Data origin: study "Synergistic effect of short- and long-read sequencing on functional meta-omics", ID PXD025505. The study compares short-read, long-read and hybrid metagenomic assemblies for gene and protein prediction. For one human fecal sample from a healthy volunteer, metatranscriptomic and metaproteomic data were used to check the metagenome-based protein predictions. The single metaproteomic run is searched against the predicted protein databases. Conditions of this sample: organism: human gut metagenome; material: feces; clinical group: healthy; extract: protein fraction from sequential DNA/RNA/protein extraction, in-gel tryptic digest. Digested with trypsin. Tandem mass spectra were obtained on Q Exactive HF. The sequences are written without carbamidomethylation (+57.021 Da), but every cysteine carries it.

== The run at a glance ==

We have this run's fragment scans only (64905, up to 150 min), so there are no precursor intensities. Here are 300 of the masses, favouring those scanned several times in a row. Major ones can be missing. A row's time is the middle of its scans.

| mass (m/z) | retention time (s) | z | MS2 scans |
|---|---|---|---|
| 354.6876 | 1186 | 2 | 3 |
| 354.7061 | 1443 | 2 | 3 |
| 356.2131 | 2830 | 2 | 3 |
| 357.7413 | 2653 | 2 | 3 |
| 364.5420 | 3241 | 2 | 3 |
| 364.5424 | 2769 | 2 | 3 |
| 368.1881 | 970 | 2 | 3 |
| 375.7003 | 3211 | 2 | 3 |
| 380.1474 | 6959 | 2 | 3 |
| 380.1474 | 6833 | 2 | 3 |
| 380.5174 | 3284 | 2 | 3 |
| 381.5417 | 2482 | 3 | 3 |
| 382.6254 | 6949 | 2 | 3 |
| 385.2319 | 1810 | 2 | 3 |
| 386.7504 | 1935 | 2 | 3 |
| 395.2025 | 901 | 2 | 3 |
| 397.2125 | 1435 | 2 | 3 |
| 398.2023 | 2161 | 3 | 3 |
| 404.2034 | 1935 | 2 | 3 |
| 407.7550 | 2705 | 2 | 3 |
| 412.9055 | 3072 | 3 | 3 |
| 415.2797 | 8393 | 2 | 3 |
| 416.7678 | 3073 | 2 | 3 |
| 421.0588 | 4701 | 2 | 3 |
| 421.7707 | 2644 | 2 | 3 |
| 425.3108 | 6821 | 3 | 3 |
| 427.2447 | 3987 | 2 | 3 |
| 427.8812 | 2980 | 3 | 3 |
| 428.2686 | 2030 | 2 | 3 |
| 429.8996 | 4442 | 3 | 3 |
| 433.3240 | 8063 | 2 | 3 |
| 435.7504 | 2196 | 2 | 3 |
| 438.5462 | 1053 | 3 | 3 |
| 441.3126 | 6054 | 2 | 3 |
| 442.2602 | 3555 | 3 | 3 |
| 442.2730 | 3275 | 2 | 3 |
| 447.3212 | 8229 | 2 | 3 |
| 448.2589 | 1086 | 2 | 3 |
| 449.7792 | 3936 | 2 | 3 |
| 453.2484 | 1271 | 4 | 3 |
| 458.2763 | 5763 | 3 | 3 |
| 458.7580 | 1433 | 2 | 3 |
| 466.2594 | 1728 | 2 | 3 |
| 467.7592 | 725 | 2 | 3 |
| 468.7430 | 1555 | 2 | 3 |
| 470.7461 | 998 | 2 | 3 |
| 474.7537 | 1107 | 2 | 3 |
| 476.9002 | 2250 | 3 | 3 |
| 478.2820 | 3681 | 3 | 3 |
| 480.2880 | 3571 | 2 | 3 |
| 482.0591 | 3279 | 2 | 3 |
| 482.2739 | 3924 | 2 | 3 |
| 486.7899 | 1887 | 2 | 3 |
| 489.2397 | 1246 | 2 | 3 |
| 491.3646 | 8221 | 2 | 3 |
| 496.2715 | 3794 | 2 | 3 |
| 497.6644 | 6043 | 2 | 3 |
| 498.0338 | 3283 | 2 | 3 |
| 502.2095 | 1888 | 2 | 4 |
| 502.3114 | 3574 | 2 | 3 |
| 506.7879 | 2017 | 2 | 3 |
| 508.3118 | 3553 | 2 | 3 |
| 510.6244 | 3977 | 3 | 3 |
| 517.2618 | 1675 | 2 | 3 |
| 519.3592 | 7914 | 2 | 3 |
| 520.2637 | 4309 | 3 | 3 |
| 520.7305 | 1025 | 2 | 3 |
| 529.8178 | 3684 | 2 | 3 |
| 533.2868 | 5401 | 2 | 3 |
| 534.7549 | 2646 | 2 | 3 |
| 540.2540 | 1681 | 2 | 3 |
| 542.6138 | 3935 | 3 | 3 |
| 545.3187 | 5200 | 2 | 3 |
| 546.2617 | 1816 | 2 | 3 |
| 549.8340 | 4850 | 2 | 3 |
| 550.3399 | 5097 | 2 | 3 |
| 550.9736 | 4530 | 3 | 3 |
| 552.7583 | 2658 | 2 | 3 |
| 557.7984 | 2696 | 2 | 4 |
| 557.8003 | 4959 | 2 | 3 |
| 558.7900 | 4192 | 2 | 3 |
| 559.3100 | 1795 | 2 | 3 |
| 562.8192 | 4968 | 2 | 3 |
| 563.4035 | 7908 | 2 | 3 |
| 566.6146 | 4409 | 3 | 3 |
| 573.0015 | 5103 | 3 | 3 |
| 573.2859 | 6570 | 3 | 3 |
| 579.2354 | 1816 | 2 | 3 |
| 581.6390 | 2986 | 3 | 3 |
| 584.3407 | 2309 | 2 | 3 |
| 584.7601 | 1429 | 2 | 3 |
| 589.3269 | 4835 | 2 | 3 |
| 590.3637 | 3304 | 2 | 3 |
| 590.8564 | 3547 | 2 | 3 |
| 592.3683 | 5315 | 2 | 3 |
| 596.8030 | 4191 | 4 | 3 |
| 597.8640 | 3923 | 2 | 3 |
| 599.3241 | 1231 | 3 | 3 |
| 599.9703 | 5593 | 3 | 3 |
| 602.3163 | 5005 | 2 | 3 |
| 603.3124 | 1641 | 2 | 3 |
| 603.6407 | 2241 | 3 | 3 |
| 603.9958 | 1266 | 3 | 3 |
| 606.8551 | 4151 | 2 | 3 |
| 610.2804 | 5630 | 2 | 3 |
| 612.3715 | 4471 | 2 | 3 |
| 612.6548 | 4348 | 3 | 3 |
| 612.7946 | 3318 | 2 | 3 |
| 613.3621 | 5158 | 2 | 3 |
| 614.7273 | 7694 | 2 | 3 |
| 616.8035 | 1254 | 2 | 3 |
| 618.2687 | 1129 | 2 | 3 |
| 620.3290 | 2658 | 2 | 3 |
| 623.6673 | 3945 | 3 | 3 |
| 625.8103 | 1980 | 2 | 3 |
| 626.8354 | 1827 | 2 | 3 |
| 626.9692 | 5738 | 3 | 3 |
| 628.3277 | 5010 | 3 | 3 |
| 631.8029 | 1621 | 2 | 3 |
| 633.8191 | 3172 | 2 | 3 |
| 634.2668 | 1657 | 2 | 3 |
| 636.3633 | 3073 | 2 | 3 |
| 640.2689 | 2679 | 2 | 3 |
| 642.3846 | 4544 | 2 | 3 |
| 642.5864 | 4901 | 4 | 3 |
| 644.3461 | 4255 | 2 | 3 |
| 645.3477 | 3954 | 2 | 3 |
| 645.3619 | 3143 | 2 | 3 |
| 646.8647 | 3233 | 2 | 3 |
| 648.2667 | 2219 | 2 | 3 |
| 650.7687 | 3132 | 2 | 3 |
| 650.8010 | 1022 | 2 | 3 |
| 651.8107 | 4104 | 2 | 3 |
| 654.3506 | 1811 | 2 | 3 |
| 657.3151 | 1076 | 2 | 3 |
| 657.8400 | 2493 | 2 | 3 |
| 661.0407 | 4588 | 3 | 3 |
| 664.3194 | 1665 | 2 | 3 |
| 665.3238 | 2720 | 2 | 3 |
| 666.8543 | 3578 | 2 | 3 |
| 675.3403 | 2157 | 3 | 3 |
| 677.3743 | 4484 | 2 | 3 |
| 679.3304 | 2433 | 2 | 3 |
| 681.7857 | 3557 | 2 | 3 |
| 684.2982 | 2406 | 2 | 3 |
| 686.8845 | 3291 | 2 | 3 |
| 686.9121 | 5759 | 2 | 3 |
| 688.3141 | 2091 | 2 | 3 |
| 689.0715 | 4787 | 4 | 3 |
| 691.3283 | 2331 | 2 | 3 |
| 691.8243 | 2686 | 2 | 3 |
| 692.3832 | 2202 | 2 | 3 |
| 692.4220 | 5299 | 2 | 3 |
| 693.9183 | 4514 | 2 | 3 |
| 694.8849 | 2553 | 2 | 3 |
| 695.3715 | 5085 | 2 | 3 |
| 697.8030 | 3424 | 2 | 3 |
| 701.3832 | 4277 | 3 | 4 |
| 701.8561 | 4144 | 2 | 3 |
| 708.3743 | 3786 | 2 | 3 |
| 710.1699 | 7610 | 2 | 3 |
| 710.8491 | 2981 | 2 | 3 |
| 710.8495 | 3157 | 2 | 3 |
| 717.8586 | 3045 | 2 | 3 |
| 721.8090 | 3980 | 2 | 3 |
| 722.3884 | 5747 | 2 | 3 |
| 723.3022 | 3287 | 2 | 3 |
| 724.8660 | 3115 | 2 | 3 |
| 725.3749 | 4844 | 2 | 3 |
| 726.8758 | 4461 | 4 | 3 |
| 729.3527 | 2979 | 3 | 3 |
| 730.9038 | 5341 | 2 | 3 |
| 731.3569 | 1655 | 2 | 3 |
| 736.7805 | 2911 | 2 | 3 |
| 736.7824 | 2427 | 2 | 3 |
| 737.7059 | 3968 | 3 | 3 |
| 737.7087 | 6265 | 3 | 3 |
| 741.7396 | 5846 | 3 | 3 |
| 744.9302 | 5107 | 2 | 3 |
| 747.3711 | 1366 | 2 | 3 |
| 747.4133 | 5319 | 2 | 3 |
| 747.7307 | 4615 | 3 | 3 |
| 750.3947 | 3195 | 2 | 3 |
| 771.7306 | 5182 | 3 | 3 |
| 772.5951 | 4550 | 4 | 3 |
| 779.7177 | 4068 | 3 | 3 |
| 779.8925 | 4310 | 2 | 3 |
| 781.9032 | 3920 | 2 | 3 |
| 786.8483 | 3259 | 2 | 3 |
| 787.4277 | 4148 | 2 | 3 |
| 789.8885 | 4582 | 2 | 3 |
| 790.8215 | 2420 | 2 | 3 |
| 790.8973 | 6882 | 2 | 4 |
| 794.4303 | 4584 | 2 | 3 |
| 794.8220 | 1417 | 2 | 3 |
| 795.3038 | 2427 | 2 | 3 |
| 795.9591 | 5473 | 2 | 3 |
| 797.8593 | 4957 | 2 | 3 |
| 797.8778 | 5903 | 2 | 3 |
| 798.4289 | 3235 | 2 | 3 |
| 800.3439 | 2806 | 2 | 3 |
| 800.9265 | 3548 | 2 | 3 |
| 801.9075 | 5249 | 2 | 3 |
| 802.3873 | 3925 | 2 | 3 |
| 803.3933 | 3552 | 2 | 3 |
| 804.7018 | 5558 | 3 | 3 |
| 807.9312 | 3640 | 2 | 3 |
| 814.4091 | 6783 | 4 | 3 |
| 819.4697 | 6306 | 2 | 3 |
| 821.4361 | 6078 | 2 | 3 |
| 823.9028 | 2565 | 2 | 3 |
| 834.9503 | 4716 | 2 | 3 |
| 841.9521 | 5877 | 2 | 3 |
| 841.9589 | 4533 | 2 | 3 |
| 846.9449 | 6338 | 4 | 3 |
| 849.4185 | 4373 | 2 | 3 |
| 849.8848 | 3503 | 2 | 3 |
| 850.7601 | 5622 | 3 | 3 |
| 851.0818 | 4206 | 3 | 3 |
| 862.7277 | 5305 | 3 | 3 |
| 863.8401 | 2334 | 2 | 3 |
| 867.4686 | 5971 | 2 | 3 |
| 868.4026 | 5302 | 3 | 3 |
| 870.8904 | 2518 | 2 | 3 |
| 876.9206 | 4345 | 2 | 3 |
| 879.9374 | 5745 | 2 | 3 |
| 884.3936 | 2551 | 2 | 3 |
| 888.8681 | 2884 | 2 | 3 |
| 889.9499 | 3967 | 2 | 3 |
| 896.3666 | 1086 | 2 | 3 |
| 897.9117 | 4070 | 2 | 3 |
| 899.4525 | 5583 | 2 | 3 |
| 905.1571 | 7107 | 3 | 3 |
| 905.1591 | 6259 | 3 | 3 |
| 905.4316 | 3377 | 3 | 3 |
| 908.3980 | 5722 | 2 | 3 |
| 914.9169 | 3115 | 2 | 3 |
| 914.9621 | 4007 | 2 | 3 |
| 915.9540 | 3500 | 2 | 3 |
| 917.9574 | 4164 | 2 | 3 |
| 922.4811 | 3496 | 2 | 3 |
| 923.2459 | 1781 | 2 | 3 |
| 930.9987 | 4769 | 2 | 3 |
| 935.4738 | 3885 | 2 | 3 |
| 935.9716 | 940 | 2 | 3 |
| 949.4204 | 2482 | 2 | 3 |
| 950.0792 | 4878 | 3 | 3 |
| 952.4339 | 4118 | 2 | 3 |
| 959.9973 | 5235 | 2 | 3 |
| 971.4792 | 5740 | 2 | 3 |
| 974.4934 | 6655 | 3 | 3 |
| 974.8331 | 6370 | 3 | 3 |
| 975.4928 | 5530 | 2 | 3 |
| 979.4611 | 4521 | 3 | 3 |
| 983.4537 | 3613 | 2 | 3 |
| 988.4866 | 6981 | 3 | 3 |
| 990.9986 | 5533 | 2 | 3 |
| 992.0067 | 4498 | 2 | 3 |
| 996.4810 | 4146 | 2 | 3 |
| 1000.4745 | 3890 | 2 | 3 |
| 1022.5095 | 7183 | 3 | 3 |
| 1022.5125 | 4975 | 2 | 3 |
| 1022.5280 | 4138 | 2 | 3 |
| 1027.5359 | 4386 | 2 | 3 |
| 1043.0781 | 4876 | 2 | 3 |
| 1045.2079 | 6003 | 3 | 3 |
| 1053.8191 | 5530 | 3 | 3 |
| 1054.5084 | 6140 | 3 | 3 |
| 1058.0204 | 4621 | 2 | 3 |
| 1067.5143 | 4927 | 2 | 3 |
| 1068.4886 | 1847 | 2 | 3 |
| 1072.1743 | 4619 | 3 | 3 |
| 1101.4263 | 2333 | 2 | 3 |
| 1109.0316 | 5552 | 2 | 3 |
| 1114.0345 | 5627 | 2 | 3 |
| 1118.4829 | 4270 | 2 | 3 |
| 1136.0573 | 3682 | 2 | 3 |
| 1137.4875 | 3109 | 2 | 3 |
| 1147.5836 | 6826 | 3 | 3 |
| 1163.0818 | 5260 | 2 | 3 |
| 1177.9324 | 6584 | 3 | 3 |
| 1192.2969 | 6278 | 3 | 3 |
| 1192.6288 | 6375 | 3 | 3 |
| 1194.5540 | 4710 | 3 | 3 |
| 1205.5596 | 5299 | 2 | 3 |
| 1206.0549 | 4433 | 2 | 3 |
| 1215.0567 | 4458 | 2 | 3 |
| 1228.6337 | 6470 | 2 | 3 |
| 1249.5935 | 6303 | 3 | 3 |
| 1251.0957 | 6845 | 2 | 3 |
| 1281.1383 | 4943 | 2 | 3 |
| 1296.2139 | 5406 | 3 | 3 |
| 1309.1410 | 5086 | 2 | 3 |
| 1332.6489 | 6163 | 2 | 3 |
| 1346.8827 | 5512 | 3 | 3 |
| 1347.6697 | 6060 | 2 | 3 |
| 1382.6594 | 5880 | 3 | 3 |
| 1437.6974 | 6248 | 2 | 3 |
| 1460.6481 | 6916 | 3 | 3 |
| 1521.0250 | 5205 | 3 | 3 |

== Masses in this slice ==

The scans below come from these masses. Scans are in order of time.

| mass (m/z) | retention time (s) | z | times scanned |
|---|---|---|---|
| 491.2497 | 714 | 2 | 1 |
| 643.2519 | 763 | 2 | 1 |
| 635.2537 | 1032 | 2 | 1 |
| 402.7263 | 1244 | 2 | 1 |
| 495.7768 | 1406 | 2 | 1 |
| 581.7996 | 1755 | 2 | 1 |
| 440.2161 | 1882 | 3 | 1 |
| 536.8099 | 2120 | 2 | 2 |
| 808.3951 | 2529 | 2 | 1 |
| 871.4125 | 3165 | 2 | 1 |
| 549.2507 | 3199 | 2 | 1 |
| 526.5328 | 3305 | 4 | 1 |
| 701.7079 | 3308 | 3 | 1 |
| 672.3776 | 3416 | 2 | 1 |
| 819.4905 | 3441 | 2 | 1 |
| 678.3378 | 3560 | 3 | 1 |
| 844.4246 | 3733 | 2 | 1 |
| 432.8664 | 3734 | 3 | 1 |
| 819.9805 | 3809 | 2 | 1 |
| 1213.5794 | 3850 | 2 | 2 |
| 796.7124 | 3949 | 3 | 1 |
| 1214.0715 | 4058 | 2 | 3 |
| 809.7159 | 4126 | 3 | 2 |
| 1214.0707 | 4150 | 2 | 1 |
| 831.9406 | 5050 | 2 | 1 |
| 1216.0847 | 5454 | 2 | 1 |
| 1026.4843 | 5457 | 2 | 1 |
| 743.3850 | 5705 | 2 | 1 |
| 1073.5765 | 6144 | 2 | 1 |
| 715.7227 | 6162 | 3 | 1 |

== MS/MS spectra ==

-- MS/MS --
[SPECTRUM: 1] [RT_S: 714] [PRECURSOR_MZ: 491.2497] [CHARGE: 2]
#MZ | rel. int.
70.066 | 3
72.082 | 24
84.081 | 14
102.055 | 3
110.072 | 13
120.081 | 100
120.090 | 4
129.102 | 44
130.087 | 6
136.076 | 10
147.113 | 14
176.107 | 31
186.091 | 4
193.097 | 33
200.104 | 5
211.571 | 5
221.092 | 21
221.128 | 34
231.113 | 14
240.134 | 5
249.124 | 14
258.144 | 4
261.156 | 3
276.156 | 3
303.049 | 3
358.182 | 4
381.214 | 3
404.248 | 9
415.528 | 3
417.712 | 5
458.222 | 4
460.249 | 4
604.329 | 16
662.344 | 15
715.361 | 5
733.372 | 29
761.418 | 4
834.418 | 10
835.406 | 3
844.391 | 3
Ranking:
1. FTEAEKEK (99%)
Annotation: 84.081 = K-NH3 immonium, 102.055 = E immonium, 120.081 = F immonium, 129.102 = y1-H2O, 130.087 = y1-NH3, 147.113 = y1, 221.128 = a2, 231.113 = b2-H2O, 249.124 = b2, 258.144 = y2-H2O, 276.156 = y2, 358.182 = y6-H2O^2, 404.248 = y3, 417.712 = y7^2, 458.222 = internal EAEK, 604.329 = y5, 715.361 = y6-H2O, 733.372 = y6, 834.418 = y7

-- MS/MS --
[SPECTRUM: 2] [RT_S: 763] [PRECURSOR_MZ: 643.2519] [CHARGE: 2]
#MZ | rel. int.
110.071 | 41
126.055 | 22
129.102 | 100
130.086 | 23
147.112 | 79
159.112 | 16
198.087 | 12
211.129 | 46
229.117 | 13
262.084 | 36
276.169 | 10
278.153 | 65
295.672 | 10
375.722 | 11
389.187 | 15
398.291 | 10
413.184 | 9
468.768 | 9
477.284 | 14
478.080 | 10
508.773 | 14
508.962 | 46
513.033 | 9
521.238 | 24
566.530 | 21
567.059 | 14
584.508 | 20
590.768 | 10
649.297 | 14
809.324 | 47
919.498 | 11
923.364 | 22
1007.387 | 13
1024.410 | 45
Ranking:
1. GGM[Oxidation]TNCQNEMK (99%)
Annotation: 129.102 = y1-H2O, 130.086 = y1-NH3, 147.112 = y1, 198.087 = b3-CH4SO, 262.084 = b3, 278.153 = y2, 389.187 = y3-H2O, 521.238 = y4, 649.297 = y5, 809.324 = y6, 923.364 = y7, 1007.387 = y8-NH3, 1024.410 = y8

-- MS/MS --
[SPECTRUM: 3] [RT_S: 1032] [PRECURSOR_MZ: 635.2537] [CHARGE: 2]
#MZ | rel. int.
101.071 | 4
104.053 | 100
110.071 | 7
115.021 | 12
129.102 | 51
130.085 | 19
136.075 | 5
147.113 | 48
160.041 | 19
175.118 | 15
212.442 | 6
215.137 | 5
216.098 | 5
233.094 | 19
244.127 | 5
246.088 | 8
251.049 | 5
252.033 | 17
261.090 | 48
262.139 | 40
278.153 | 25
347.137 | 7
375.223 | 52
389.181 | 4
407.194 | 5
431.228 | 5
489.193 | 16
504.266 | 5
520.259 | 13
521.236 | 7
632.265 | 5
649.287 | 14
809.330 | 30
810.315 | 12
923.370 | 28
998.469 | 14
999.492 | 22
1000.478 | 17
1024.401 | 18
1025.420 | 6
Against scan 2, the neutral mass is about 16.00 Da lighter. Recurring here: scan 2's y1, y2, y4, y5, y6, y7 and y8. Shifted by that mass: that scan's b3 to 246.088.
Ranking:
1. GGMTNCQNEMK (99%)
Annotation: 101.071 = Q immonium, 104.053 = M immonium, 129.102 = y1-H2O, 130.085 = y1-NH3, 147.113 = y1, 216.098 = internal TN, 233.094 = internal MT, 246.088 = b3, 261.090 = internal EM, 278.153 = y2, 347.137 = b4, 389.181 = y3-H2O, 407.194 = y3, 521.236 = y4, 632.265 = y5-NH3, 649.287 = y5, 809.330 = y6, 923.370 = y7, 1024.401 = y8

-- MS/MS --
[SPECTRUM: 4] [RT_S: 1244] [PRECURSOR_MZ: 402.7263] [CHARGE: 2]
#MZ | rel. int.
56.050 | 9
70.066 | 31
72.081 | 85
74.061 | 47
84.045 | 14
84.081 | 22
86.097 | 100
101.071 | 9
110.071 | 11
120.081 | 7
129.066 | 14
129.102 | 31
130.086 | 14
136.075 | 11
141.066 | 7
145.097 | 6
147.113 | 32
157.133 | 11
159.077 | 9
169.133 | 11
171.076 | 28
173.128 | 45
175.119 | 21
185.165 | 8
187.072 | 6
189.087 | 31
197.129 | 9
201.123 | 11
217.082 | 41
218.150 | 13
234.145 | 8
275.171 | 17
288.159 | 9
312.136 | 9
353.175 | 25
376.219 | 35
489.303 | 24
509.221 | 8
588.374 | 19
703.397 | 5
Ranking:
1. TDVLTGAK (99%)
Annotation: 72.081 = V immonium, 74.061 = a1, 84.081 = K-NH3 immonium, 86.097 = L/I immonium, 101.071 = internal GA-CO, 129.066 = internal GA, 129.102 = y1-H2O, 130.086 = y1-NH3, 141.066 = internal TG-H2O, 147.113 = y1, 159.077 = internal TG, 189.087 = a2, 201.123 = y2-NH3, 217.082 = b2, 218.150 = y2, 275.171 = y3, 288.159 = a3, 376.219 = y4, 489.303 = y5, 588.374 = y6, 703.397 = y7

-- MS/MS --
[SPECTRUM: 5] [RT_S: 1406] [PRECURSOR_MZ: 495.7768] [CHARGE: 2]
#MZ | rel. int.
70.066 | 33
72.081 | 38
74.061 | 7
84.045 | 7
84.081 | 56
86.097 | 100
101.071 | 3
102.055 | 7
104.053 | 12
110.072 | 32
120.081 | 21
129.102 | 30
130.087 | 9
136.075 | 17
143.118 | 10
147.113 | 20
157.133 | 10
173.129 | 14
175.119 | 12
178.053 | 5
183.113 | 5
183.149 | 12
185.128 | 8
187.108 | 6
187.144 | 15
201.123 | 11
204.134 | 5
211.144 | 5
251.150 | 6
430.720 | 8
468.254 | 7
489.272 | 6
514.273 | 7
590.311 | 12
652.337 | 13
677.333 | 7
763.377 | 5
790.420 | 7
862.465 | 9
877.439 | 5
Ranking:
1. ISTVTGDAVK (90%)
Annotation: 72.081 = V immonium, 74.061 = T immonium, 84.081 = K-NH3 immonium, 86.097 = L/I immonium, 129.102 = y1-H2O, 130.087 = y1-NH3, 147.113 = y1, 173.129 = a2, 183.113 = b2-H2O, 201.123 = b2, 430.720 = y9-NH3^2, 489.272 = y5, 590.311 = y6, 790.420 = y8

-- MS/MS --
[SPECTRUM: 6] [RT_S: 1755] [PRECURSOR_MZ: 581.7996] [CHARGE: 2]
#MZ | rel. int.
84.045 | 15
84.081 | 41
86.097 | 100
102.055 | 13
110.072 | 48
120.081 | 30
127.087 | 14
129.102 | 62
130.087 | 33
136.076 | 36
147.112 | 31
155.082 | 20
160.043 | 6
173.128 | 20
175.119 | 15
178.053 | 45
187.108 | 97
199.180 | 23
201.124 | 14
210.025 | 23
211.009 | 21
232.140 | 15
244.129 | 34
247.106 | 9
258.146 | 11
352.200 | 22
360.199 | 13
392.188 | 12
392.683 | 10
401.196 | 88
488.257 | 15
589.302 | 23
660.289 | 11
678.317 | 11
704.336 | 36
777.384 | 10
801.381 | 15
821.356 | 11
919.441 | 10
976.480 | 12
Ranking:
1. TLHPDNVAAGPA (60%)
Annotation: 86.097 = L/I immonium, 110.072 = H immonium, 187.108 = y2, 244.129 = y3, 352.200 = b3, 678.317 = b6, 777.384 = b7, 976.480 = b10

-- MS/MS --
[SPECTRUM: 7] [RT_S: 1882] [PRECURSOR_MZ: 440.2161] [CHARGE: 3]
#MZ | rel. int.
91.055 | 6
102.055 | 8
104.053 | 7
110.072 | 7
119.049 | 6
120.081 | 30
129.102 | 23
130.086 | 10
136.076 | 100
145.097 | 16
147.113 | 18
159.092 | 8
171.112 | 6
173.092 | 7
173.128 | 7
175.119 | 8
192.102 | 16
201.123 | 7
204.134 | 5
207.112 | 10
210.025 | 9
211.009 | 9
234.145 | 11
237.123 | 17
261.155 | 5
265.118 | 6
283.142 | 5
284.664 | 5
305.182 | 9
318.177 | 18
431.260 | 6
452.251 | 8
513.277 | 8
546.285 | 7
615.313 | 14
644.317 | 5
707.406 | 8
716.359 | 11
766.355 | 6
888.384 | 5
Ranking:
1. GRIEGMEDIGGGK (90%)
Annotation: 102.055 = E immonium, 104.053 = M immonium, 129.102 = y1-H2O, 130.086 = y1-NH3, 147.113 = y1, 204.134 = y2, 261.155 = y3, 318.177 = y4, 431.260 = y5, 513.277 = b5, 546.285 = y6, 644.317 = b6, 888.384 = b8

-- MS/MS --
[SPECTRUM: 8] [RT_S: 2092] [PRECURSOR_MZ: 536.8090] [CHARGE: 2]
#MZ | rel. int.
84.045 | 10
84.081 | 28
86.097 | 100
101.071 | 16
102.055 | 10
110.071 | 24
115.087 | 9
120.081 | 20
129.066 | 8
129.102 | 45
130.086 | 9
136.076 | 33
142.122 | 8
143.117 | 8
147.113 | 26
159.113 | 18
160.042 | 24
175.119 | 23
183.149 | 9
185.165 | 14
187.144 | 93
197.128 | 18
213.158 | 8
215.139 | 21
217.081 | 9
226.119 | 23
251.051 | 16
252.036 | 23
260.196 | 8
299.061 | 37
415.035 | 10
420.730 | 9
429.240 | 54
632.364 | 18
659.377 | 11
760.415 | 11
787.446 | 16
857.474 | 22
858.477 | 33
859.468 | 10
Ranking:
1. ITAGASLVNAR (40%)
2. LTAGASLVNAR (40%)
3. TIPQAEALTK at M+1 (10%)
Annotation for the first candidate: 86.097 = L/I immonium, 175.119 = y1, 187.144 = a2, 197.128 = b2-H2O, 215.139 = b2, 659.377 = y6, 787.446 = y8, 858.477 = y9

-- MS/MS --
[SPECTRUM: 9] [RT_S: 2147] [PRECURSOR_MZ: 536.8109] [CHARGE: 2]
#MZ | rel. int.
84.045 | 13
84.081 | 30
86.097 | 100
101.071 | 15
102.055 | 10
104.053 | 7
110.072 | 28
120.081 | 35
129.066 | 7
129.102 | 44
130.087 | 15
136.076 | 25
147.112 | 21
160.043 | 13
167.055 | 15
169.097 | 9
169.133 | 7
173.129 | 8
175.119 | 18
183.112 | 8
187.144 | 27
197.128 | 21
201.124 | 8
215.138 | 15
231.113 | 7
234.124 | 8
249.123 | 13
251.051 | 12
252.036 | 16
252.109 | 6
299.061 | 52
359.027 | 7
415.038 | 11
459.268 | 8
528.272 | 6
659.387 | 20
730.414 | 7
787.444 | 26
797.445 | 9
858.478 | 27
Ranking:
1. ITAGASLVNAR (50%)
2. LTAGASLVNAR (50%)
I/L variants: identical fragment masses.
Annotation for the first candidate: 86.097 = L/I immonium, 175.119 = y1, 187.144 = a2, 197.128 = b2-H2O, 215.138 = b2, 459.268 = y4, 659.387 = y6, 730.414 = y7, 787.444 = y8, 858.478 = y9

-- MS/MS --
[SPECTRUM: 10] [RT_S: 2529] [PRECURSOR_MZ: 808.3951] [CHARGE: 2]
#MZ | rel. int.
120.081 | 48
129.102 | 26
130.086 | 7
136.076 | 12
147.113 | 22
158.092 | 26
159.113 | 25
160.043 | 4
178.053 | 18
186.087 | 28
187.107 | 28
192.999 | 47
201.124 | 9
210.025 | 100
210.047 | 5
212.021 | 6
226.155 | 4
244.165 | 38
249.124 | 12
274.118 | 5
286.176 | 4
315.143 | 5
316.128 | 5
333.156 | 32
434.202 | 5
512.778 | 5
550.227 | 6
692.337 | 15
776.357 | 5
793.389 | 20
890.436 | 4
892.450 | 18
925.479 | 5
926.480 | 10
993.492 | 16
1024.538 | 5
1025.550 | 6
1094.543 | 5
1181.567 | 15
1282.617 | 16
Ranking:
1. NAFTSTTVTGNNYPK at M+1 (99%)
Annotation: 120.081 = F immonium, 129.102 = y1-H2O, 130.086 = y1-NH3, 136.076 = Y immonium, 147.113 = y1, 158.092 = a2, 186.087 = b2, 201.124 = internal TV, 226.155 = y2-H2O, 244.165 = y2, 249.124 = internal FT, 315.143 = b3-H2O, 316.128 = b3-NH3, 333.156 = b3, 434.202 = b4, 692.337 = y6, 776.357 = y7-NH3, 793.389 = y7, 892.450 = y8, 993.492 = y9, 1094.543 = y10, 1181.567 = y11, 1282.617 = y12

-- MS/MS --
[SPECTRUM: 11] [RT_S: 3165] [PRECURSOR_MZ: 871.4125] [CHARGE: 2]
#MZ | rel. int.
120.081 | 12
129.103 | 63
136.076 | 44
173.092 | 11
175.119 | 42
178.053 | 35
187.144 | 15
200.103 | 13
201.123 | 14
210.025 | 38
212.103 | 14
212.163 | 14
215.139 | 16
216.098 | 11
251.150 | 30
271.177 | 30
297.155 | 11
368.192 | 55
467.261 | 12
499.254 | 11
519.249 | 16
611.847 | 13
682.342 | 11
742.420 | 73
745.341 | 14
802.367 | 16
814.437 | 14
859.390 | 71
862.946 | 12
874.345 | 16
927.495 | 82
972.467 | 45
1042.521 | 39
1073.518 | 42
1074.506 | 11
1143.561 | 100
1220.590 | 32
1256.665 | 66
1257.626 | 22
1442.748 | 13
Ranking:
1. ATGEYFTLGGPEGNSNK (90%)
Annotation: 120.081 = F immonium, 129.103 = y1-H2O, 136.076 = Y immonium, 173.092 = b2, 212.103 = b3-H2O, 519.249 = y5, 745.341 = y7, 802.367 = y8, 859.390 = y9, 972.467 = y10, 1073.518 = y11, 1220.590 = y12

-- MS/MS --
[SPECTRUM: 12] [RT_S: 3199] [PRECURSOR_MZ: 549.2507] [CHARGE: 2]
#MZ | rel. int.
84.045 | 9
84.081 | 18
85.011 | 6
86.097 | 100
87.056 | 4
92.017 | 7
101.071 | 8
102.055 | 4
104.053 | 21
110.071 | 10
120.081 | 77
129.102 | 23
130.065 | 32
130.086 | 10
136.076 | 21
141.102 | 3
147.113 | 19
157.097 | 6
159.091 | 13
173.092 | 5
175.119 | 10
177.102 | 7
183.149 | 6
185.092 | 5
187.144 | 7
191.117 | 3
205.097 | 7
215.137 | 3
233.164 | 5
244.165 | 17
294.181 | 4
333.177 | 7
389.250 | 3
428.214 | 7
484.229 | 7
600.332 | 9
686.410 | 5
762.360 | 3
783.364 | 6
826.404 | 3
Ranking:
1. FGMQMQMPK (99%)
Annotation: 84.045 = Q-NH3 immonium, 84.081 = K-NH3 immonium, 101.071 = Q immonium, 104.053 = M immonium, 120.081 = F immonium, 129.102 = y1-H2O, 130.086 = y1-NH3, 147.113 = y1, 177.102 = a2, 205.097 = b2, 244.165 = y2, 762.360 = y6

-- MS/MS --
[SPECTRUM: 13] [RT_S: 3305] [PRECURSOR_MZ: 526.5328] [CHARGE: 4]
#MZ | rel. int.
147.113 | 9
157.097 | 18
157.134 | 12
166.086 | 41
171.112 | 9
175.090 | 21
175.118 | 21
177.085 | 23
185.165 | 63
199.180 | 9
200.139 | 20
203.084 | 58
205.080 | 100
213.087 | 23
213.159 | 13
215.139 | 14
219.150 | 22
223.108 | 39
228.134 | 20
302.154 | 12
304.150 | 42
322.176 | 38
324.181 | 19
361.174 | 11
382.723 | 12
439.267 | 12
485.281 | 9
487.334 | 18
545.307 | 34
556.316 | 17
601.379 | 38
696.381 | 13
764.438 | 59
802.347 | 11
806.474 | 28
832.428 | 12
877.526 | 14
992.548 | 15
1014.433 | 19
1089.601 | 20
Ranking:
1. VINLDKDSEPDIYNAIKR (99%)
Annotation: 175.118 = y1, 185.165 = a2, 200.139 = y3-NH3^2, 213.159 = b2, 382.723 = y6^2, 439.267 = y7^2, 487.334 = y4, 545.307 = y9^2, 601.379 = y5, 764.438 = y6, 832.428 = y14^2, 877.526 = y7, 992.548 = y8, 1089.601 = y9

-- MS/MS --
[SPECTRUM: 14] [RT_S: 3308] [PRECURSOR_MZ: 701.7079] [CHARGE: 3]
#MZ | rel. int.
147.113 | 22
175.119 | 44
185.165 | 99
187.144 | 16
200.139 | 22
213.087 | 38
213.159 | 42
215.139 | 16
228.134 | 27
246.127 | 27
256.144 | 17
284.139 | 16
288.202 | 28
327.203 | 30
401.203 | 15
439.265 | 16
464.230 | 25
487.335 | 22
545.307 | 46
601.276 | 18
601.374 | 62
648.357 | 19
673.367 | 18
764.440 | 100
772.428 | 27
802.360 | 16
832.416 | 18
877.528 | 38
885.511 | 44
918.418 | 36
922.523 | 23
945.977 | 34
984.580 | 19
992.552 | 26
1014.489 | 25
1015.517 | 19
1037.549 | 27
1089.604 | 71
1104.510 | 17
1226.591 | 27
Same neutral mass as scan 13, in a different charge state and at about the same time. Shared peaks include that scan's y5, y6, y7, y7^2, y8, y9, y9^2 and y14^2.
Ranking:
1. VINLDKDSEPDIYNAIKR (99%)
Annotation: 175.119 = y1, 185.165 = a2, 200.139 = y3-NH3^2, 213.087 = internal PD, 213.159 = b2, 228.134 = internal IN, 327.203 = b3, 439.265 = y7^2, 487.335 = y4, 545.307 = y9^2, 601.374 = y5, 764.440 = y6, 832.416 = y14^2, 877.528 = y7, 945.977 = y16^2, 992.552 = y8, 1089.604 = y9, 1226.591 = b11

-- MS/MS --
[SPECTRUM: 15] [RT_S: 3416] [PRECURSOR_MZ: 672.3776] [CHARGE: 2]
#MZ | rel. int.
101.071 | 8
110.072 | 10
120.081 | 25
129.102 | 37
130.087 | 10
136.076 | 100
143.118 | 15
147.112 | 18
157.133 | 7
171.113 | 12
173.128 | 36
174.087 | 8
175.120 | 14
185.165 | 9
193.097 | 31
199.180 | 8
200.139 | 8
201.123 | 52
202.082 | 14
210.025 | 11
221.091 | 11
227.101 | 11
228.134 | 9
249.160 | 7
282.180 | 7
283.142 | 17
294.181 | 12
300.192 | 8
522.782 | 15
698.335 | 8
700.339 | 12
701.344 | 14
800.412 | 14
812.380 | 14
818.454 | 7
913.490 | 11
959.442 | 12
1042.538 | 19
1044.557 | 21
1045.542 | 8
Ranking:
1. TVVPEINITETK (70%)
Annotation: 129.102 = y1-H2O, 130.087 = y1-NH3, 147.112 = y1, 173.128 = a2, 201.123 = b2, 282.180 = b3-H2O, 300.192 = b3, 522.782 = y9^2, 818.454 = y7, 1044.557 = y9

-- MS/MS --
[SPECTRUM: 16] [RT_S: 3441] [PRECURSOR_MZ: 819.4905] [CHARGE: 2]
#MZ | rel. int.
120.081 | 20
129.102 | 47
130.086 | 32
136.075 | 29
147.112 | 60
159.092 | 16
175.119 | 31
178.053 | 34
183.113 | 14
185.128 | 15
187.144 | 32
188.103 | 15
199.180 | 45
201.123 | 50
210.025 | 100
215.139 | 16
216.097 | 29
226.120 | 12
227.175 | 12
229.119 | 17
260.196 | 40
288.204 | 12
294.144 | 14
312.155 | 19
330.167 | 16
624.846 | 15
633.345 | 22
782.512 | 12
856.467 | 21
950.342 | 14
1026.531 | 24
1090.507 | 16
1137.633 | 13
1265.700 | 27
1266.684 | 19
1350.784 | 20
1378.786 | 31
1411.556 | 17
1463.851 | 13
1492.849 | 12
Ranking:
1. NTTGNVLRPALQIIK (90%)
Annotation: 129.102 = y1-H2O, 130.086 = y1-NH3, 147.112 = y1, 188.103 = a2, 216.097 = b2, 260.196 = y2, 633.345 = b12^2, 782.512 = y7, 856.467 = b8, 1137.633 = b11, 1265.700 = b12, 1350.784 = a13, 1378.786 = b13

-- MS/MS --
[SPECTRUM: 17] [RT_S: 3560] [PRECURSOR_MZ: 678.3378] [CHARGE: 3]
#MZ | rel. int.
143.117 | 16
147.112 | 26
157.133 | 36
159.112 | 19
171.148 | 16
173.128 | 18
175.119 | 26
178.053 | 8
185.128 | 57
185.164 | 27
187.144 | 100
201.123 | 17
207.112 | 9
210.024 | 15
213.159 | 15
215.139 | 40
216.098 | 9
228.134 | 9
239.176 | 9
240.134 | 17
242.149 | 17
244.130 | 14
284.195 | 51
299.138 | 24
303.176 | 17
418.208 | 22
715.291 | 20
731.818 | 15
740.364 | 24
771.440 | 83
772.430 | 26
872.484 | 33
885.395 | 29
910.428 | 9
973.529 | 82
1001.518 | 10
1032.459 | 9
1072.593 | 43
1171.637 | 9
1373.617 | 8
Ranking:
1. TIVGSITNTNFGICHDAGR (90%)
Annotation: 175.119 = y1, 187.144 = a2, 215.139 = b2, 244.130 = internal VGS, 303.176 = y3, 418.208 = y4, 715.291 = y6, 731.818 = y13^2, 885.395 = y8, 1001.518 = b10, 1032.459 = y9
Looks chimeric with: ALVVTTPEVSAIR, charge 2, m/z 678.40; its peaks: 185.128 = b2, 284.195 = b3, 872.484 = y8, 973.529 = y9, 1072.593 = y10

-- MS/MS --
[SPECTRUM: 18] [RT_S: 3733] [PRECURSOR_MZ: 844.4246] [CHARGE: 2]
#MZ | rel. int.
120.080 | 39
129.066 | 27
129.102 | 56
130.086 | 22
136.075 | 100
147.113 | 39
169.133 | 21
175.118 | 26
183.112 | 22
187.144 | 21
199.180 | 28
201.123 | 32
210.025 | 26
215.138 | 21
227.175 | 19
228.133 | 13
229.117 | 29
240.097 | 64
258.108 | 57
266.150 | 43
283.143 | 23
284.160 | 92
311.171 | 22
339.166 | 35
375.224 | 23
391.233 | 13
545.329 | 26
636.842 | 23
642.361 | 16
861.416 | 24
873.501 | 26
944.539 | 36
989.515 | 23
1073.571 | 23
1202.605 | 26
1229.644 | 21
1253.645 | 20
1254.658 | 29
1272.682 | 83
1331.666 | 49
Ranking:
1. EQVEEEATVQGILDK (99%)
Annotation: 129.102 = y1-H2O, 130.086 = y1-NH3, 147.113 = y1, 240.097 = b2-H2O, 258.108 = b2, 339.166 = b3-H2O, 375.224 = y3, 545.329 = y5, 873.501 = y8, 944.539 = y9, 1073.571 = y10, 1331.666 = y12

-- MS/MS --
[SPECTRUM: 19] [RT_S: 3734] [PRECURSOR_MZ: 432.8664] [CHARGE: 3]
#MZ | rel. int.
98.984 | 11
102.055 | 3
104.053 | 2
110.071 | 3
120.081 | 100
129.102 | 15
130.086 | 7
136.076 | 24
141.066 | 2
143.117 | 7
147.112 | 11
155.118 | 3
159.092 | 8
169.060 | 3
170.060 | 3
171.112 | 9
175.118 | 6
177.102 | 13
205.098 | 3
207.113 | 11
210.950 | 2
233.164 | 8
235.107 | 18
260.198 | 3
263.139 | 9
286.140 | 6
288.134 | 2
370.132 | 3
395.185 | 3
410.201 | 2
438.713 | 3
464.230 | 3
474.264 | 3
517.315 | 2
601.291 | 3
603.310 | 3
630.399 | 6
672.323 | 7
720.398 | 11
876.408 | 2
Ranking:
1. EGFSGFAHWMK (99%)
Annotation: 102.055 = a1, 104.053 = M immonium, 110.071 = H immonium, 120.081 = F immonium, 129.102 = y1-H2O, 130.086 = y1-NH3, 147.112 = y1, 159.092 = W immonium, 169.060 = b2-H2O, 177.102 = internal GF-CO, 205.098 = internal GF, 207.113 = internal FS-CO, 235.107 = internal FS, 410.201 = y6^2, 438.713 = y7^2, 464.230 = y3, 601.291 = y4, 672.323 = y5, 876.408 = y7

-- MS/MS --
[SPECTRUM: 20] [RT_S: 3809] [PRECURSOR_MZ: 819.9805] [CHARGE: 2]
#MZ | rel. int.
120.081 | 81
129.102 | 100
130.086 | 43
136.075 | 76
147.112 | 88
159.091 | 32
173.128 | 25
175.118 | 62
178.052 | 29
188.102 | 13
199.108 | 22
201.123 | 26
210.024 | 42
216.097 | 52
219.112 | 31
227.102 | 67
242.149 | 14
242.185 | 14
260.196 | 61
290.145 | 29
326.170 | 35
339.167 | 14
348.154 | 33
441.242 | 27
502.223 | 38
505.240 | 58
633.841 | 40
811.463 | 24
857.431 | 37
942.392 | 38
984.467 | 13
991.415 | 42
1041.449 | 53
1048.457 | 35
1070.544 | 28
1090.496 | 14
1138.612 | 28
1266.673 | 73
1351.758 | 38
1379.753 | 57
Compared with scan 16, this peptide measures about 0.98 Da heavier. Recurring here: that scan's b2, y1 and y2. Shifted by that mass, divided by the ion's charge: that scan's b8 to 857.431, b11 to 1138.612, b12 to 1266.673, b12^2 to 633.841, b13 to 1379.753.
Ranking:
1. NTTGN[Deamidated]VLRPALQIIK (60%)
2. N[Deamidated]TTGNVLRPALQIIK (15%)
Localization is not certain.
Annotation for the first candidate: 129.102 = y1-H2O, 130.086 = y1-NH3, 147.112 = y1, 188.102 = a2, 216.097 = b2, 242.185 = y2-H2O, 260.196 = y2, 633.841 = b12^2, 811.463 = precursor-NH3^2, 857.431 = b8, 1138.612 = b11, 1266.673 = b12, 1351.758 = a13, 1379.753 = b13

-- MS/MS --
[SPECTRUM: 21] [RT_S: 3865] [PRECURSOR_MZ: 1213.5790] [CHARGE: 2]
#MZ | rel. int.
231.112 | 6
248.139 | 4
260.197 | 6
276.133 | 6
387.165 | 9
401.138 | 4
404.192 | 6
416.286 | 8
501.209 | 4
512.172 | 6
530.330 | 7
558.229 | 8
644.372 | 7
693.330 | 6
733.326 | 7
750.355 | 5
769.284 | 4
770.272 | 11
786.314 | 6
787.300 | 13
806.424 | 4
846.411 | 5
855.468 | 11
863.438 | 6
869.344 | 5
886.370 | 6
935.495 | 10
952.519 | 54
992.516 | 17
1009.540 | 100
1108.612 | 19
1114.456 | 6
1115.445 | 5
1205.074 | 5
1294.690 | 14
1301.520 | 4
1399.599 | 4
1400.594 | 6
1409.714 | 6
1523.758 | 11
Ranking:
1. QFQNGNDVNDWVGPPNNNGVIK (99%)
Annotation: 248.139 = a2, 260.197 = y2, 276.133 = b2, 387.165 = b3-NH3, 401.138 = internal NGND, 404.192 = b3, 416.286 = y4, 501.209 = b4-NH3, 530.330 = y5, 558.229 = b5-NH3, 644.372 = y6, 786.314 = b7-H2O, 787.300 = b7-NH3, 855.468 = y8, 886.370 = b8-NH3, 935.495 = y9-NH3, 952.519 = y9, 992.516 = y10-NH3, 1009.540 = y10, 1108.612 = y11, 1114.456 = b10-H2O, 1115.445 = b10-NH3, 1205.074 = precursor-NH3^2, 1294.690 = y12, 1301.520 = b11-NH3, 1399.599 = b12-H2O, 1400.594 = b12-NH3, 1409.714 = y13, 1523.758 = y14

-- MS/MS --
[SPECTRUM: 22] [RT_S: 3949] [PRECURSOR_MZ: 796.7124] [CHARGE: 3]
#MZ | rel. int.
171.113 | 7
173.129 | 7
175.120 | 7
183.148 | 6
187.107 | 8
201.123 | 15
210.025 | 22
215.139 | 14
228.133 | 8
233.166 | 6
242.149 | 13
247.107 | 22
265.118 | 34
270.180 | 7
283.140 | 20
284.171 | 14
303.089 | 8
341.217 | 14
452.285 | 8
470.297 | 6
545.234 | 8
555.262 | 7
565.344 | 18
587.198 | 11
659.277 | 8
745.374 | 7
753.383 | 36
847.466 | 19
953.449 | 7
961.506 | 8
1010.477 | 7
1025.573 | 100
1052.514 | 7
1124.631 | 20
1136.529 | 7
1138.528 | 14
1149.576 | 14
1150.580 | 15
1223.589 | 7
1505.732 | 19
Ranking:
1. EYENSFIPGQFDNPANPAIHK (90%)
Annotation: 265.118 = a2, 283.140 = internal PGQ, 284.171 = y2, 545.234 = internal PGQFD, 565.344 = y5, 659.277 = internal PGQFDN, 753.383 = y14^2, 847.466 = y8, 961.506 = y9, 1223.589 = y11, 1505.732 = y14

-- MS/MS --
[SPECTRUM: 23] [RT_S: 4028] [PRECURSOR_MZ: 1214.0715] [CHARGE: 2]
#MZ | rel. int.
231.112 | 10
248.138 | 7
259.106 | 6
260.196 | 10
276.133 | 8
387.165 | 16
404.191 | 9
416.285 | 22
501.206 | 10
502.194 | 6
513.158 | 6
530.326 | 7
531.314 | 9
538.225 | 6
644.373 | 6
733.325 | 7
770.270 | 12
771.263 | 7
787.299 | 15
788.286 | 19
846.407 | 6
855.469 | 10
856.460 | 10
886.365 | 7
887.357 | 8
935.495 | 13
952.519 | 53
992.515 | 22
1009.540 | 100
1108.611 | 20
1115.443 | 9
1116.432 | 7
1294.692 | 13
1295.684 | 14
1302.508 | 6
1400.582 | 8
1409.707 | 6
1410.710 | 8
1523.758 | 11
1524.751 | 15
Relative to scan 21, this peptide measures about 0.99 Da heavier. The peaks in common include that scan's y6, y8, y9, y10, y11, y12, y13 and y14.
Ranking:
1. QFQN[Deamidated]GNDVNDWVGPPNNNGVIK (95%)
Annotation: 248.138 = a2, 259.106 = b2-NH3, 260.196 = y2, 276.133 = b2, 387.165 = b3-NH3, 404.191 = b3, 416.285 = y4, 501.206 = b4-H2O, 502.194 = b4-NH3, 530.326 = y5, 644.373 = y6, 787.299 = b7-H2O, 788.286 = b7-NH3, 855.469 = y8, 886.365 = b8-H2O, 887.357 = b8-NH3, 935.495 = y9-NH3, 952.519 = y9, 992.515 = y10-NH3, 1009.540 = y10, 1108.611 = y11, 1115.443 = b10-H2O, 1294.692 = y12, 1302.508 = b11-NH3, 1400.582 = b12-H2O, 1409.707 = y13, 1410.710 = y13 isotope, 1523.758 = y14, 1524.751 = y14 isotope

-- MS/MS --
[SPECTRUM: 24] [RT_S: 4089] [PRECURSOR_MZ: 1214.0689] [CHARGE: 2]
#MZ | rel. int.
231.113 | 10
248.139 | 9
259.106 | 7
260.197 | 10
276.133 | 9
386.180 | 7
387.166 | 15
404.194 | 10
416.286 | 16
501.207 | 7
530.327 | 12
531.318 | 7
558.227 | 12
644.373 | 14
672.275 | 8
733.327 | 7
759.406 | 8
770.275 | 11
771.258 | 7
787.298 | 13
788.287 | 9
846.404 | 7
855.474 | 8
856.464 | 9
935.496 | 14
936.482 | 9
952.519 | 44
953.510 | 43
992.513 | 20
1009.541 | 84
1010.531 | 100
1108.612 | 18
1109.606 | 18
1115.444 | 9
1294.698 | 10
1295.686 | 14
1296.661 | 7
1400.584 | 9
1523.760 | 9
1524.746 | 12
Ranking:
1. QFQN[Deamidated]GNDVNDWVGPPNNNGVIK (45%)
2. QFQNGN[Deamidated]DVNDWVGPPNNNGVIK (25%)
3. QFQNGNDVNDWVGPPN[Deamidated]NNGVIK (10%)
4. QFQNGNDVN[Deamidated]DWVGPPNNNGVIK (5%)
Localization is not certain.
Annotation for the first candidate: 248.139 = a2, 259.106 = b2-NH3, 260.197 = y2, 276.133 = b2, 386.180 = b3-H2O, 387.166 = b3-NH3, 404.194 = b3, 416.286 = y4, 501.207 = b4-H2O, 530.327 = y5, 558.227 = b5-H2O, 644.373 = y6, 672.275 = b6-H2O, 787.298 = b7-H2O, 788.287 = b7-NH3, 855.474 = y8, 935.496 = y9-NH3, 952.519 = y9, 992.513 = y10-NH3, 1009.541 = y10, 1108.612 = y11, 1109.606 = y11 isotope, 1115.444 = b10-H2O, 1294.698 = y12, 1400.584 = b12-H2O, 1523.760 = y14

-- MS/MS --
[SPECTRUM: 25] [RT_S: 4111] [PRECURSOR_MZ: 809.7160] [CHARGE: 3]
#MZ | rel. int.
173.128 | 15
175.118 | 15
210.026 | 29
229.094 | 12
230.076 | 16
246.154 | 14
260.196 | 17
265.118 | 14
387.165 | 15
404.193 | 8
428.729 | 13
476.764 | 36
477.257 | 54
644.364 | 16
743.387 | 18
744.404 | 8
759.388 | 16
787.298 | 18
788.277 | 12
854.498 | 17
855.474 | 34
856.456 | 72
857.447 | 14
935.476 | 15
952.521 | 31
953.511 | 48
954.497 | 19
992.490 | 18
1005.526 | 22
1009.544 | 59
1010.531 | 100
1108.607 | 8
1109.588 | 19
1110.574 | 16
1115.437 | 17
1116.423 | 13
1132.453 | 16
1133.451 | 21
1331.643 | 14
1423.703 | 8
The same neutral mass as scan 23, at another charge. Recurring here: that scan's b3, y2, y8, y9, y10 and y11.
Ranking:
1. QFQN[Deamidated]GNDVNDWVGPPNNNGVIK (70%)
2. QFQNGN[Deamidated]DVNDWVGPPNNNGVIK (15%)
Localization is not certain.
Annotation for the first candidate: 260.196 = y2, 387.165 = b3-NH3, 404.193 = b3, 476.764 = y9^2, 787.298 = b7-H2O, 788.277 = b7-NH3, 855.474 = y8, 952.521 = y9, 1009.544 = y10, 1108.607 = y11, 1115.437 = b10-H2O, 1116.423 = b10-NH3, 1133.451 = b10

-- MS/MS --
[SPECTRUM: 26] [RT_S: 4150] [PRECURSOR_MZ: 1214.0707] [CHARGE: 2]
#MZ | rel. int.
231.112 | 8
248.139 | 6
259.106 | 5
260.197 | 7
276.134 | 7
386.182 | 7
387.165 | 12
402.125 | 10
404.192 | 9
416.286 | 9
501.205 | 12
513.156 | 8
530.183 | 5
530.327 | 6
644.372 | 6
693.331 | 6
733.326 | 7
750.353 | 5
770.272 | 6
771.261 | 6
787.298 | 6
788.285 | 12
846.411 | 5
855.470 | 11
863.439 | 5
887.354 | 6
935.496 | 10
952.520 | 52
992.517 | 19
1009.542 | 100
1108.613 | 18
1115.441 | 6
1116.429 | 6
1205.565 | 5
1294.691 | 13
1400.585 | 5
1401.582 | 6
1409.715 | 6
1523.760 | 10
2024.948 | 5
The same precursor as scan 23, but 2 min later. Shared peaks include scan 23's y6, y8, y9, y10, y11, y12, y13 and y14.
Ranking:
1. QFQN[Deamidated]GNDVNDWVGPPNNNGVIK (70%)
2. QFQNGN[Deamidated]DVNDWVGPPNNNGVIK (20%)
Localization is not certain.
Annotation for the first candidate: 248.139 = a2, 259.106 = b2-NH3, 260.197 = y2, 276.134 = b2, 386.182 = b3-H2O, 387.165 = b3-NH3, 402.125 = internal N[Deamidated]GND, 404.192 = b3, 416.286 = y4, 501.205 = b4-H2O, 530.327 = y5, 644.372 = y6, 787.298 = b7-H2O, 788.285 = b7-NH3, 855.470 = y8, 887.354 = b8-NH3, 935.496 = y9-NH3, 952.520 = y9, 992.517 = y10-NH3, 1009.542 = y10, 1108.613 = y11, 1115.441 = b10-H2O, 1116.429 = b10-NH3, 1205.565 = precursor-NH3^2, 1294.691 = y12, 1400.585 = b12-H2O, 1401.582 = b12-NH3, 1409.715 = y13, 1523.760 = y14

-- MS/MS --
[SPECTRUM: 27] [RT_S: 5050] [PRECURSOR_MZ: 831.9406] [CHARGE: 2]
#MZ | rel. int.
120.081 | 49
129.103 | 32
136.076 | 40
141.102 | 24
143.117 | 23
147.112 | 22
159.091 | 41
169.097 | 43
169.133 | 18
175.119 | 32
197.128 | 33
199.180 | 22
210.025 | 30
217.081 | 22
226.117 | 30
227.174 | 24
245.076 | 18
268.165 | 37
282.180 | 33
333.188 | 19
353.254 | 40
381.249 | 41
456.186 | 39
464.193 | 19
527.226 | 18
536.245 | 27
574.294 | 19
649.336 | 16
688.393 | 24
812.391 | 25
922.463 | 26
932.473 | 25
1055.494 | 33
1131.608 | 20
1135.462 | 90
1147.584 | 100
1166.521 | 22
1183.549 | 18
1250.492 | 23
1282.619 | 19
Ranking:
1. VPAIVQGWYLGSMGGK (99%)
Annotation: 129.103 = y1-H2O, 136.076 = Y immonium, 147.112 = y1, 159.091 = W immonium, 169.133 = a2, 197.128 = b2, 268.165 = b3, 282.180 = internal PAI, 353.254 = a4, 381.249 = b4, 536.245 = y6, 649.336 = y7, 812.391 = y8, 1055.494 = y10, 1166.521 = y11-NH3, 1183.549 = y11, 1282.619 = y12

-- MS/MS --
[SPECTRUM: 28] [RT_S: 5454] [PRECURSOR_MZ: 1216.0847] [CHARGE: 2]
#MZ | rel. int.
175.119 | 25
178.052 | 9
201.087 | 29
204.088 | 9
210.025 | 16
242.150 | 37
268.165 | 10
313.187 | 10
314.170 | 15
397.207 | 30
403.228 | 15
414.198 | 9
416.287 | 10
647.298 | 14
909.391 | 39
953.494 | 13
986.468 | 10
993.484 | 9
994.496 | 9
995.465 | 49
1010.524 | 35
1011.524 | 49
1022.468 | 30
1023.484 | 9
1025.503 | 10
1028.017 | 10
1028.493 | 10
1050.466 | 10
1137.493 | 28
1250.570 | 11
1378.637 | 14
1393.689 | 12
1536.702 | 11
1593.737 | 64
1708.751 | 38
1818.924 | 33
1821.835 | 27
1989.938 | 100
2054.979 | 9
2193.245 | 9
Ranking:
1. EALQPALDGGTQIDIFDEDIDR (99%)
Annotation: 175.119 = y1, 201.087 = b2, 242.150 = internal LQ, 313.187 = internal ALQ, 314.170 = b3, 397.207 = internal PALD, 403.228 = y3, 647.298 = y5, 909.391 = y7, 986.468 = y18-H2O^2, 995.465 = y18^2, 1022.468 = y8, 1137.493 = y9, 1250.570 = y10, 1378.637 = y11, 1536.702 = y13, 1593.737 = y14, 1708.751 = y15, 1821.835 = y16, 1989.938 = y18

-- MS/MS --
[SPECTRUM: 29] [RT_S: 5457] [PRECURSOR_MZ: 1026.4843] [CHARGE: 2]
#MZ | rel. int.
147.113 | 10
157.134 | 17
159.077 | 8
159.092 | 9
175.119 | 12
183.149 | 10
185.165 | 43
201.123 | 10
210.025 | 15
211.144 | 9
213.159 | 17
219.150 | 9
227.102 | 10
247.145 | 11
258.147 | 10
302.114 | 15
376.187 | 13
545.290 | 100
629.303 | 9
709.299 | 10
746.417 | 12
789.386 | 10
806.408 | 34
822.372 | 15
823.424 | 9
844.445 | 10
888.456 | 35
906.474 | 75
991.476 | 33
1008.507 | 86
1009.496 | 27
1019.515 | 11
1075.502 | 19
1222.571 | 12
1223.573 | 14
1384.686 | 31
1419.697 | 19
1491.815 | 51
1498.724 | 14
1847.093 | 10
Ranking:
1. VLDWDAQFACAIDPETAK at M+2 (45%)
2. VLDWDAQFACALDPETAK at M+2 (45%)
I/L variants: identical fragment masses.
Annotation for the first candidate: 147.113 = y1, 159.092 = W immonium, 185.165 = a2, 201.123 = y2-NH3, 213.159 = b2, 545.290 = y5, 844.445 = y8, 1075.502 = y10, 1222.571 = y11, 1223.573 = y11 isotope

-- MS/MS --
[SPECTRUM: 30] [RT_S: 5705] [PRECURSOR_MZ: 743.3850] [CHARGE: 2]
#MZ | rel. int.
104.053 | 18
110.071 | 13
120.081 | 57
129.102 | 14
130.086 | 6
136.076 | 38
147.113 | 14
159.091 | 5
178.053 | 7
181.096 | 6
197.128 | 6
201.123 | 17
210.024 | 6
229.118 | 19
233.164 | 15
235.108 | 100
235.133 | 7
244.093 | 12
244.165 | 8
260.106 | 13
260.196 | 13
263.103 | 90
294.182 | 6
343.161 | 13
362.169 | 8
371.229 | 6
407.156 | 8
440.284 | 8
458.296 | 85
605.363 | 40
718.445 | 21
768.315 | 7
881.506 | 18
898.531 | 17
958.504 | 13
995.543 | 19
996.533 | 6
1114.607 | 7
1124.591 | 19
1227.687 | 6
Ranking:
1. DFVENYIFPTLK (99%)
Annotation: 120.081 = F immonium, 129.102 = y1-H2O, 130.086 = y1-NH3, 136.076 = Y immonium, 147.113 = y1, 201.123 = internal VE-CO, 229.118 = internal VE, 235.108 = a2, 244.093 = internal EN, 260.196 = y2, 263.103 = b2, 343.161 = internal VEN, 362.169 = b3, 407.156 = internal ENY, 440.284 = y4-H2O, 458.296 = y4, 605.363 = y5, 718.445 = y6, 768.315 = b6, 881.506 = y7, 995.543 = y8, 1124.591 = y9

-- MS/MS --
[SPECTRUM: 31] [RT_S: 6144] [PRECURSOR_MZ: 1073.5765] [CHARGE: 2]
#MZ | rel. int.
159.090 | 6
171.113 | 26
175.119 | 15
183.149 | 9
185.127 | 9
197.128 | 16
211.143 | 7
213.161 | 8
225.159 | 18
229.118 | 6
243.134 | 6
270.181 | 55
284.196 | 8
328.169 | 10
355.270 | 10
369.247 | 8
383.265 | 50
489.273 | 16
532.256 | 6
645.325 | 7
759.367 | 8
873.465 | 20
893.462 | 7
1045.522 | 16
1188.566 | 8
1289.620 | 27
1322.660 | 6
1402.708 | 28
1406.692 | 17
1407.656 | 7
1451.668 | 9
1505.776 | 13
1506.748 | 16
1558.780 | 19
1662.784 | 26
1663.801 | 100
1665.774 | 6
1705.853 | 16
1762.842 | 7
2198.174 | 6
Ranking:
1. VAVIVPDEYLGDVIGDLNSR at M+2 (90%)
Annotation: 171.113 = b2, 175.119 = y1, 270.181 = b3, 284.196 = internal AVI, 355.270 = a4, 383.265 = b4, 489.273 = y4, 873.465 = y8, 1045.522 = y10, 1662.784 = y15, 1663.801 = y15 isotope

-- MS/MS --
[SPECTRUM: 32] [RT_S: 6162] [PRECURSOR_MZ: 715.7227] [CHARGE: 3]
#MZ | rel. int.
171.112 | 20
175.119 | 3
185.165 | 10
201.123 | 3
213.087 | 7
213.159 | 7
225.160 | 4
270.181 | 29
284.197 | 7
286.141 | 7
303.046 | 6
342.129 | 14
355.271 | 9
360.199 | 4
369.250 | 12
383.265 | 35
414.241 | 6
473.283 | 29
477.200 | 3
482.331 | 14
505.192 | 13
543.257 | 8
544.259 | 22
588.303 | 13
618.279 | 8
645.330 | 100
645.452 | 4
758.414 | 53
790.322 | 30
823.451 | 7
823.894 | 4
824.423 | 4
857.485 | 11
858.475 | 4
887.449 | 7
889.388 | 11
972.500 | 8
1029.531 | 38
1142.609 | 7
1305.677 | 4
Ranking:
1. VAVIVPDEYLGDVIGDLNSR at M+1 (50%)
Annotation: 171.112 = b2, 175.119 = y1, 270.181 = b3, 355.271 = a4, 383.265 = b4, 482.331 = b5, 823.451 = b8

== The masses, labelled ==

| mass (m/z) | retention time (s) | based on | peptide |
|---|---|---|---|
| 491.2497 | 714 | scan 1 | FTEAEKEK |
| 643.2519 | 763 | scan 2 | GGM[Oxidation]TNCQNEMK |
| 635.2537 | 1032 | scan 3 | GGMTNCQNEMK |
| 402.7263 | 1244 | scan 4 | TDVLTGAK |
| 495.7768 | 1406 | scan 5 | ISTVTGDAVK |
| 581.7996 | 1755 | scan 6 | TLHPDNVAAGPA (uncertain) |
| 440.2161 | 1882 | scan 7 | GRIEGMEDIGGGK |
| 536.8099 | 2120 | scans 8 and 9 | ITAGASLVNAR (I or L uncertain) |
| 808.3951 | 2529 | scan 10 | NAFTSTTVTGNNYPK at M+1 |
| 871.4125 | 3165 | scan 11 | ATGEYFTLGGPEGNSNK |
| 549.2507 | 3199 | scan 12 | FGMQMQMPK |
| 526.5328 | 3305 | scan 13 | VINLDKDSEPDIYNAIKR |
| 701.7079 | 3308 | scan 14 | VINLDKDSEPDIYNAIKR |
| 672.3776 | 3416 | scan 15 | TVVPEINITETK (uncertain) |
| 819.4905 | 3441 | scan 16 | NTTGNVLRPALQIIK |
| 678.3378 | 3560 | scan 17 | TIVGSITNTNFGICHDAGR |
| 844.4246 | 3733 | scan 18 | EQVEEEATVQGILDK |
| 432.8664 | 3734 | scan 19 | EGFSGFAHWMK |
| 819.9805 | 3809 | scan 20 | NTTGN[Deamidated]VLRPALQIIK (uncertain) |
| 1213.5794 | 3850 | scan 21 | QFQNGNDVNDWVGPPNNNGVIK |
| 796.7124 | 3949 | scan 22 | EYENSFIPGQFDNPANPAIHK |
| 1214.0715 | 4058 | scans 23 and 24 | QFQN[Deamidated]GNDVNDWVGPPNNNGVIK |
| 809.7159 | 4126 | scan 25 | QFQN[Deamidated]GNDVNDWVGPPNNNGVIK (uncertain) |
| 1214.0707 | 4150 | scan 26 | QFQN[Deamidated]GNDVNDWVGPPNNNGVIK (site uncertain) |
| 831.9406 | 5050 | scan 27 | VPAIVQGWYLGSMGGK |
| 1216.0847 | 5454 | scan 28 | EALQPALDGGTQIDIFDEDIDR |
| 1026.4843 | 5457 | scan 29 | VLDWDAQFACAIDPETAK at M+2 (I or L uncertain) |
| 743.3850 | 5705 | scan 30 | DFVENYIFPTLK |
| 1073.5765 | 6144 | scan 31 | VAVIVPDEYLGDVIGDLNSR at M+2 |
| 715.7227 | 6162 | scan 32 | VAVIVPDEYLGDVIGDLNSR at M+1 (uncertain) |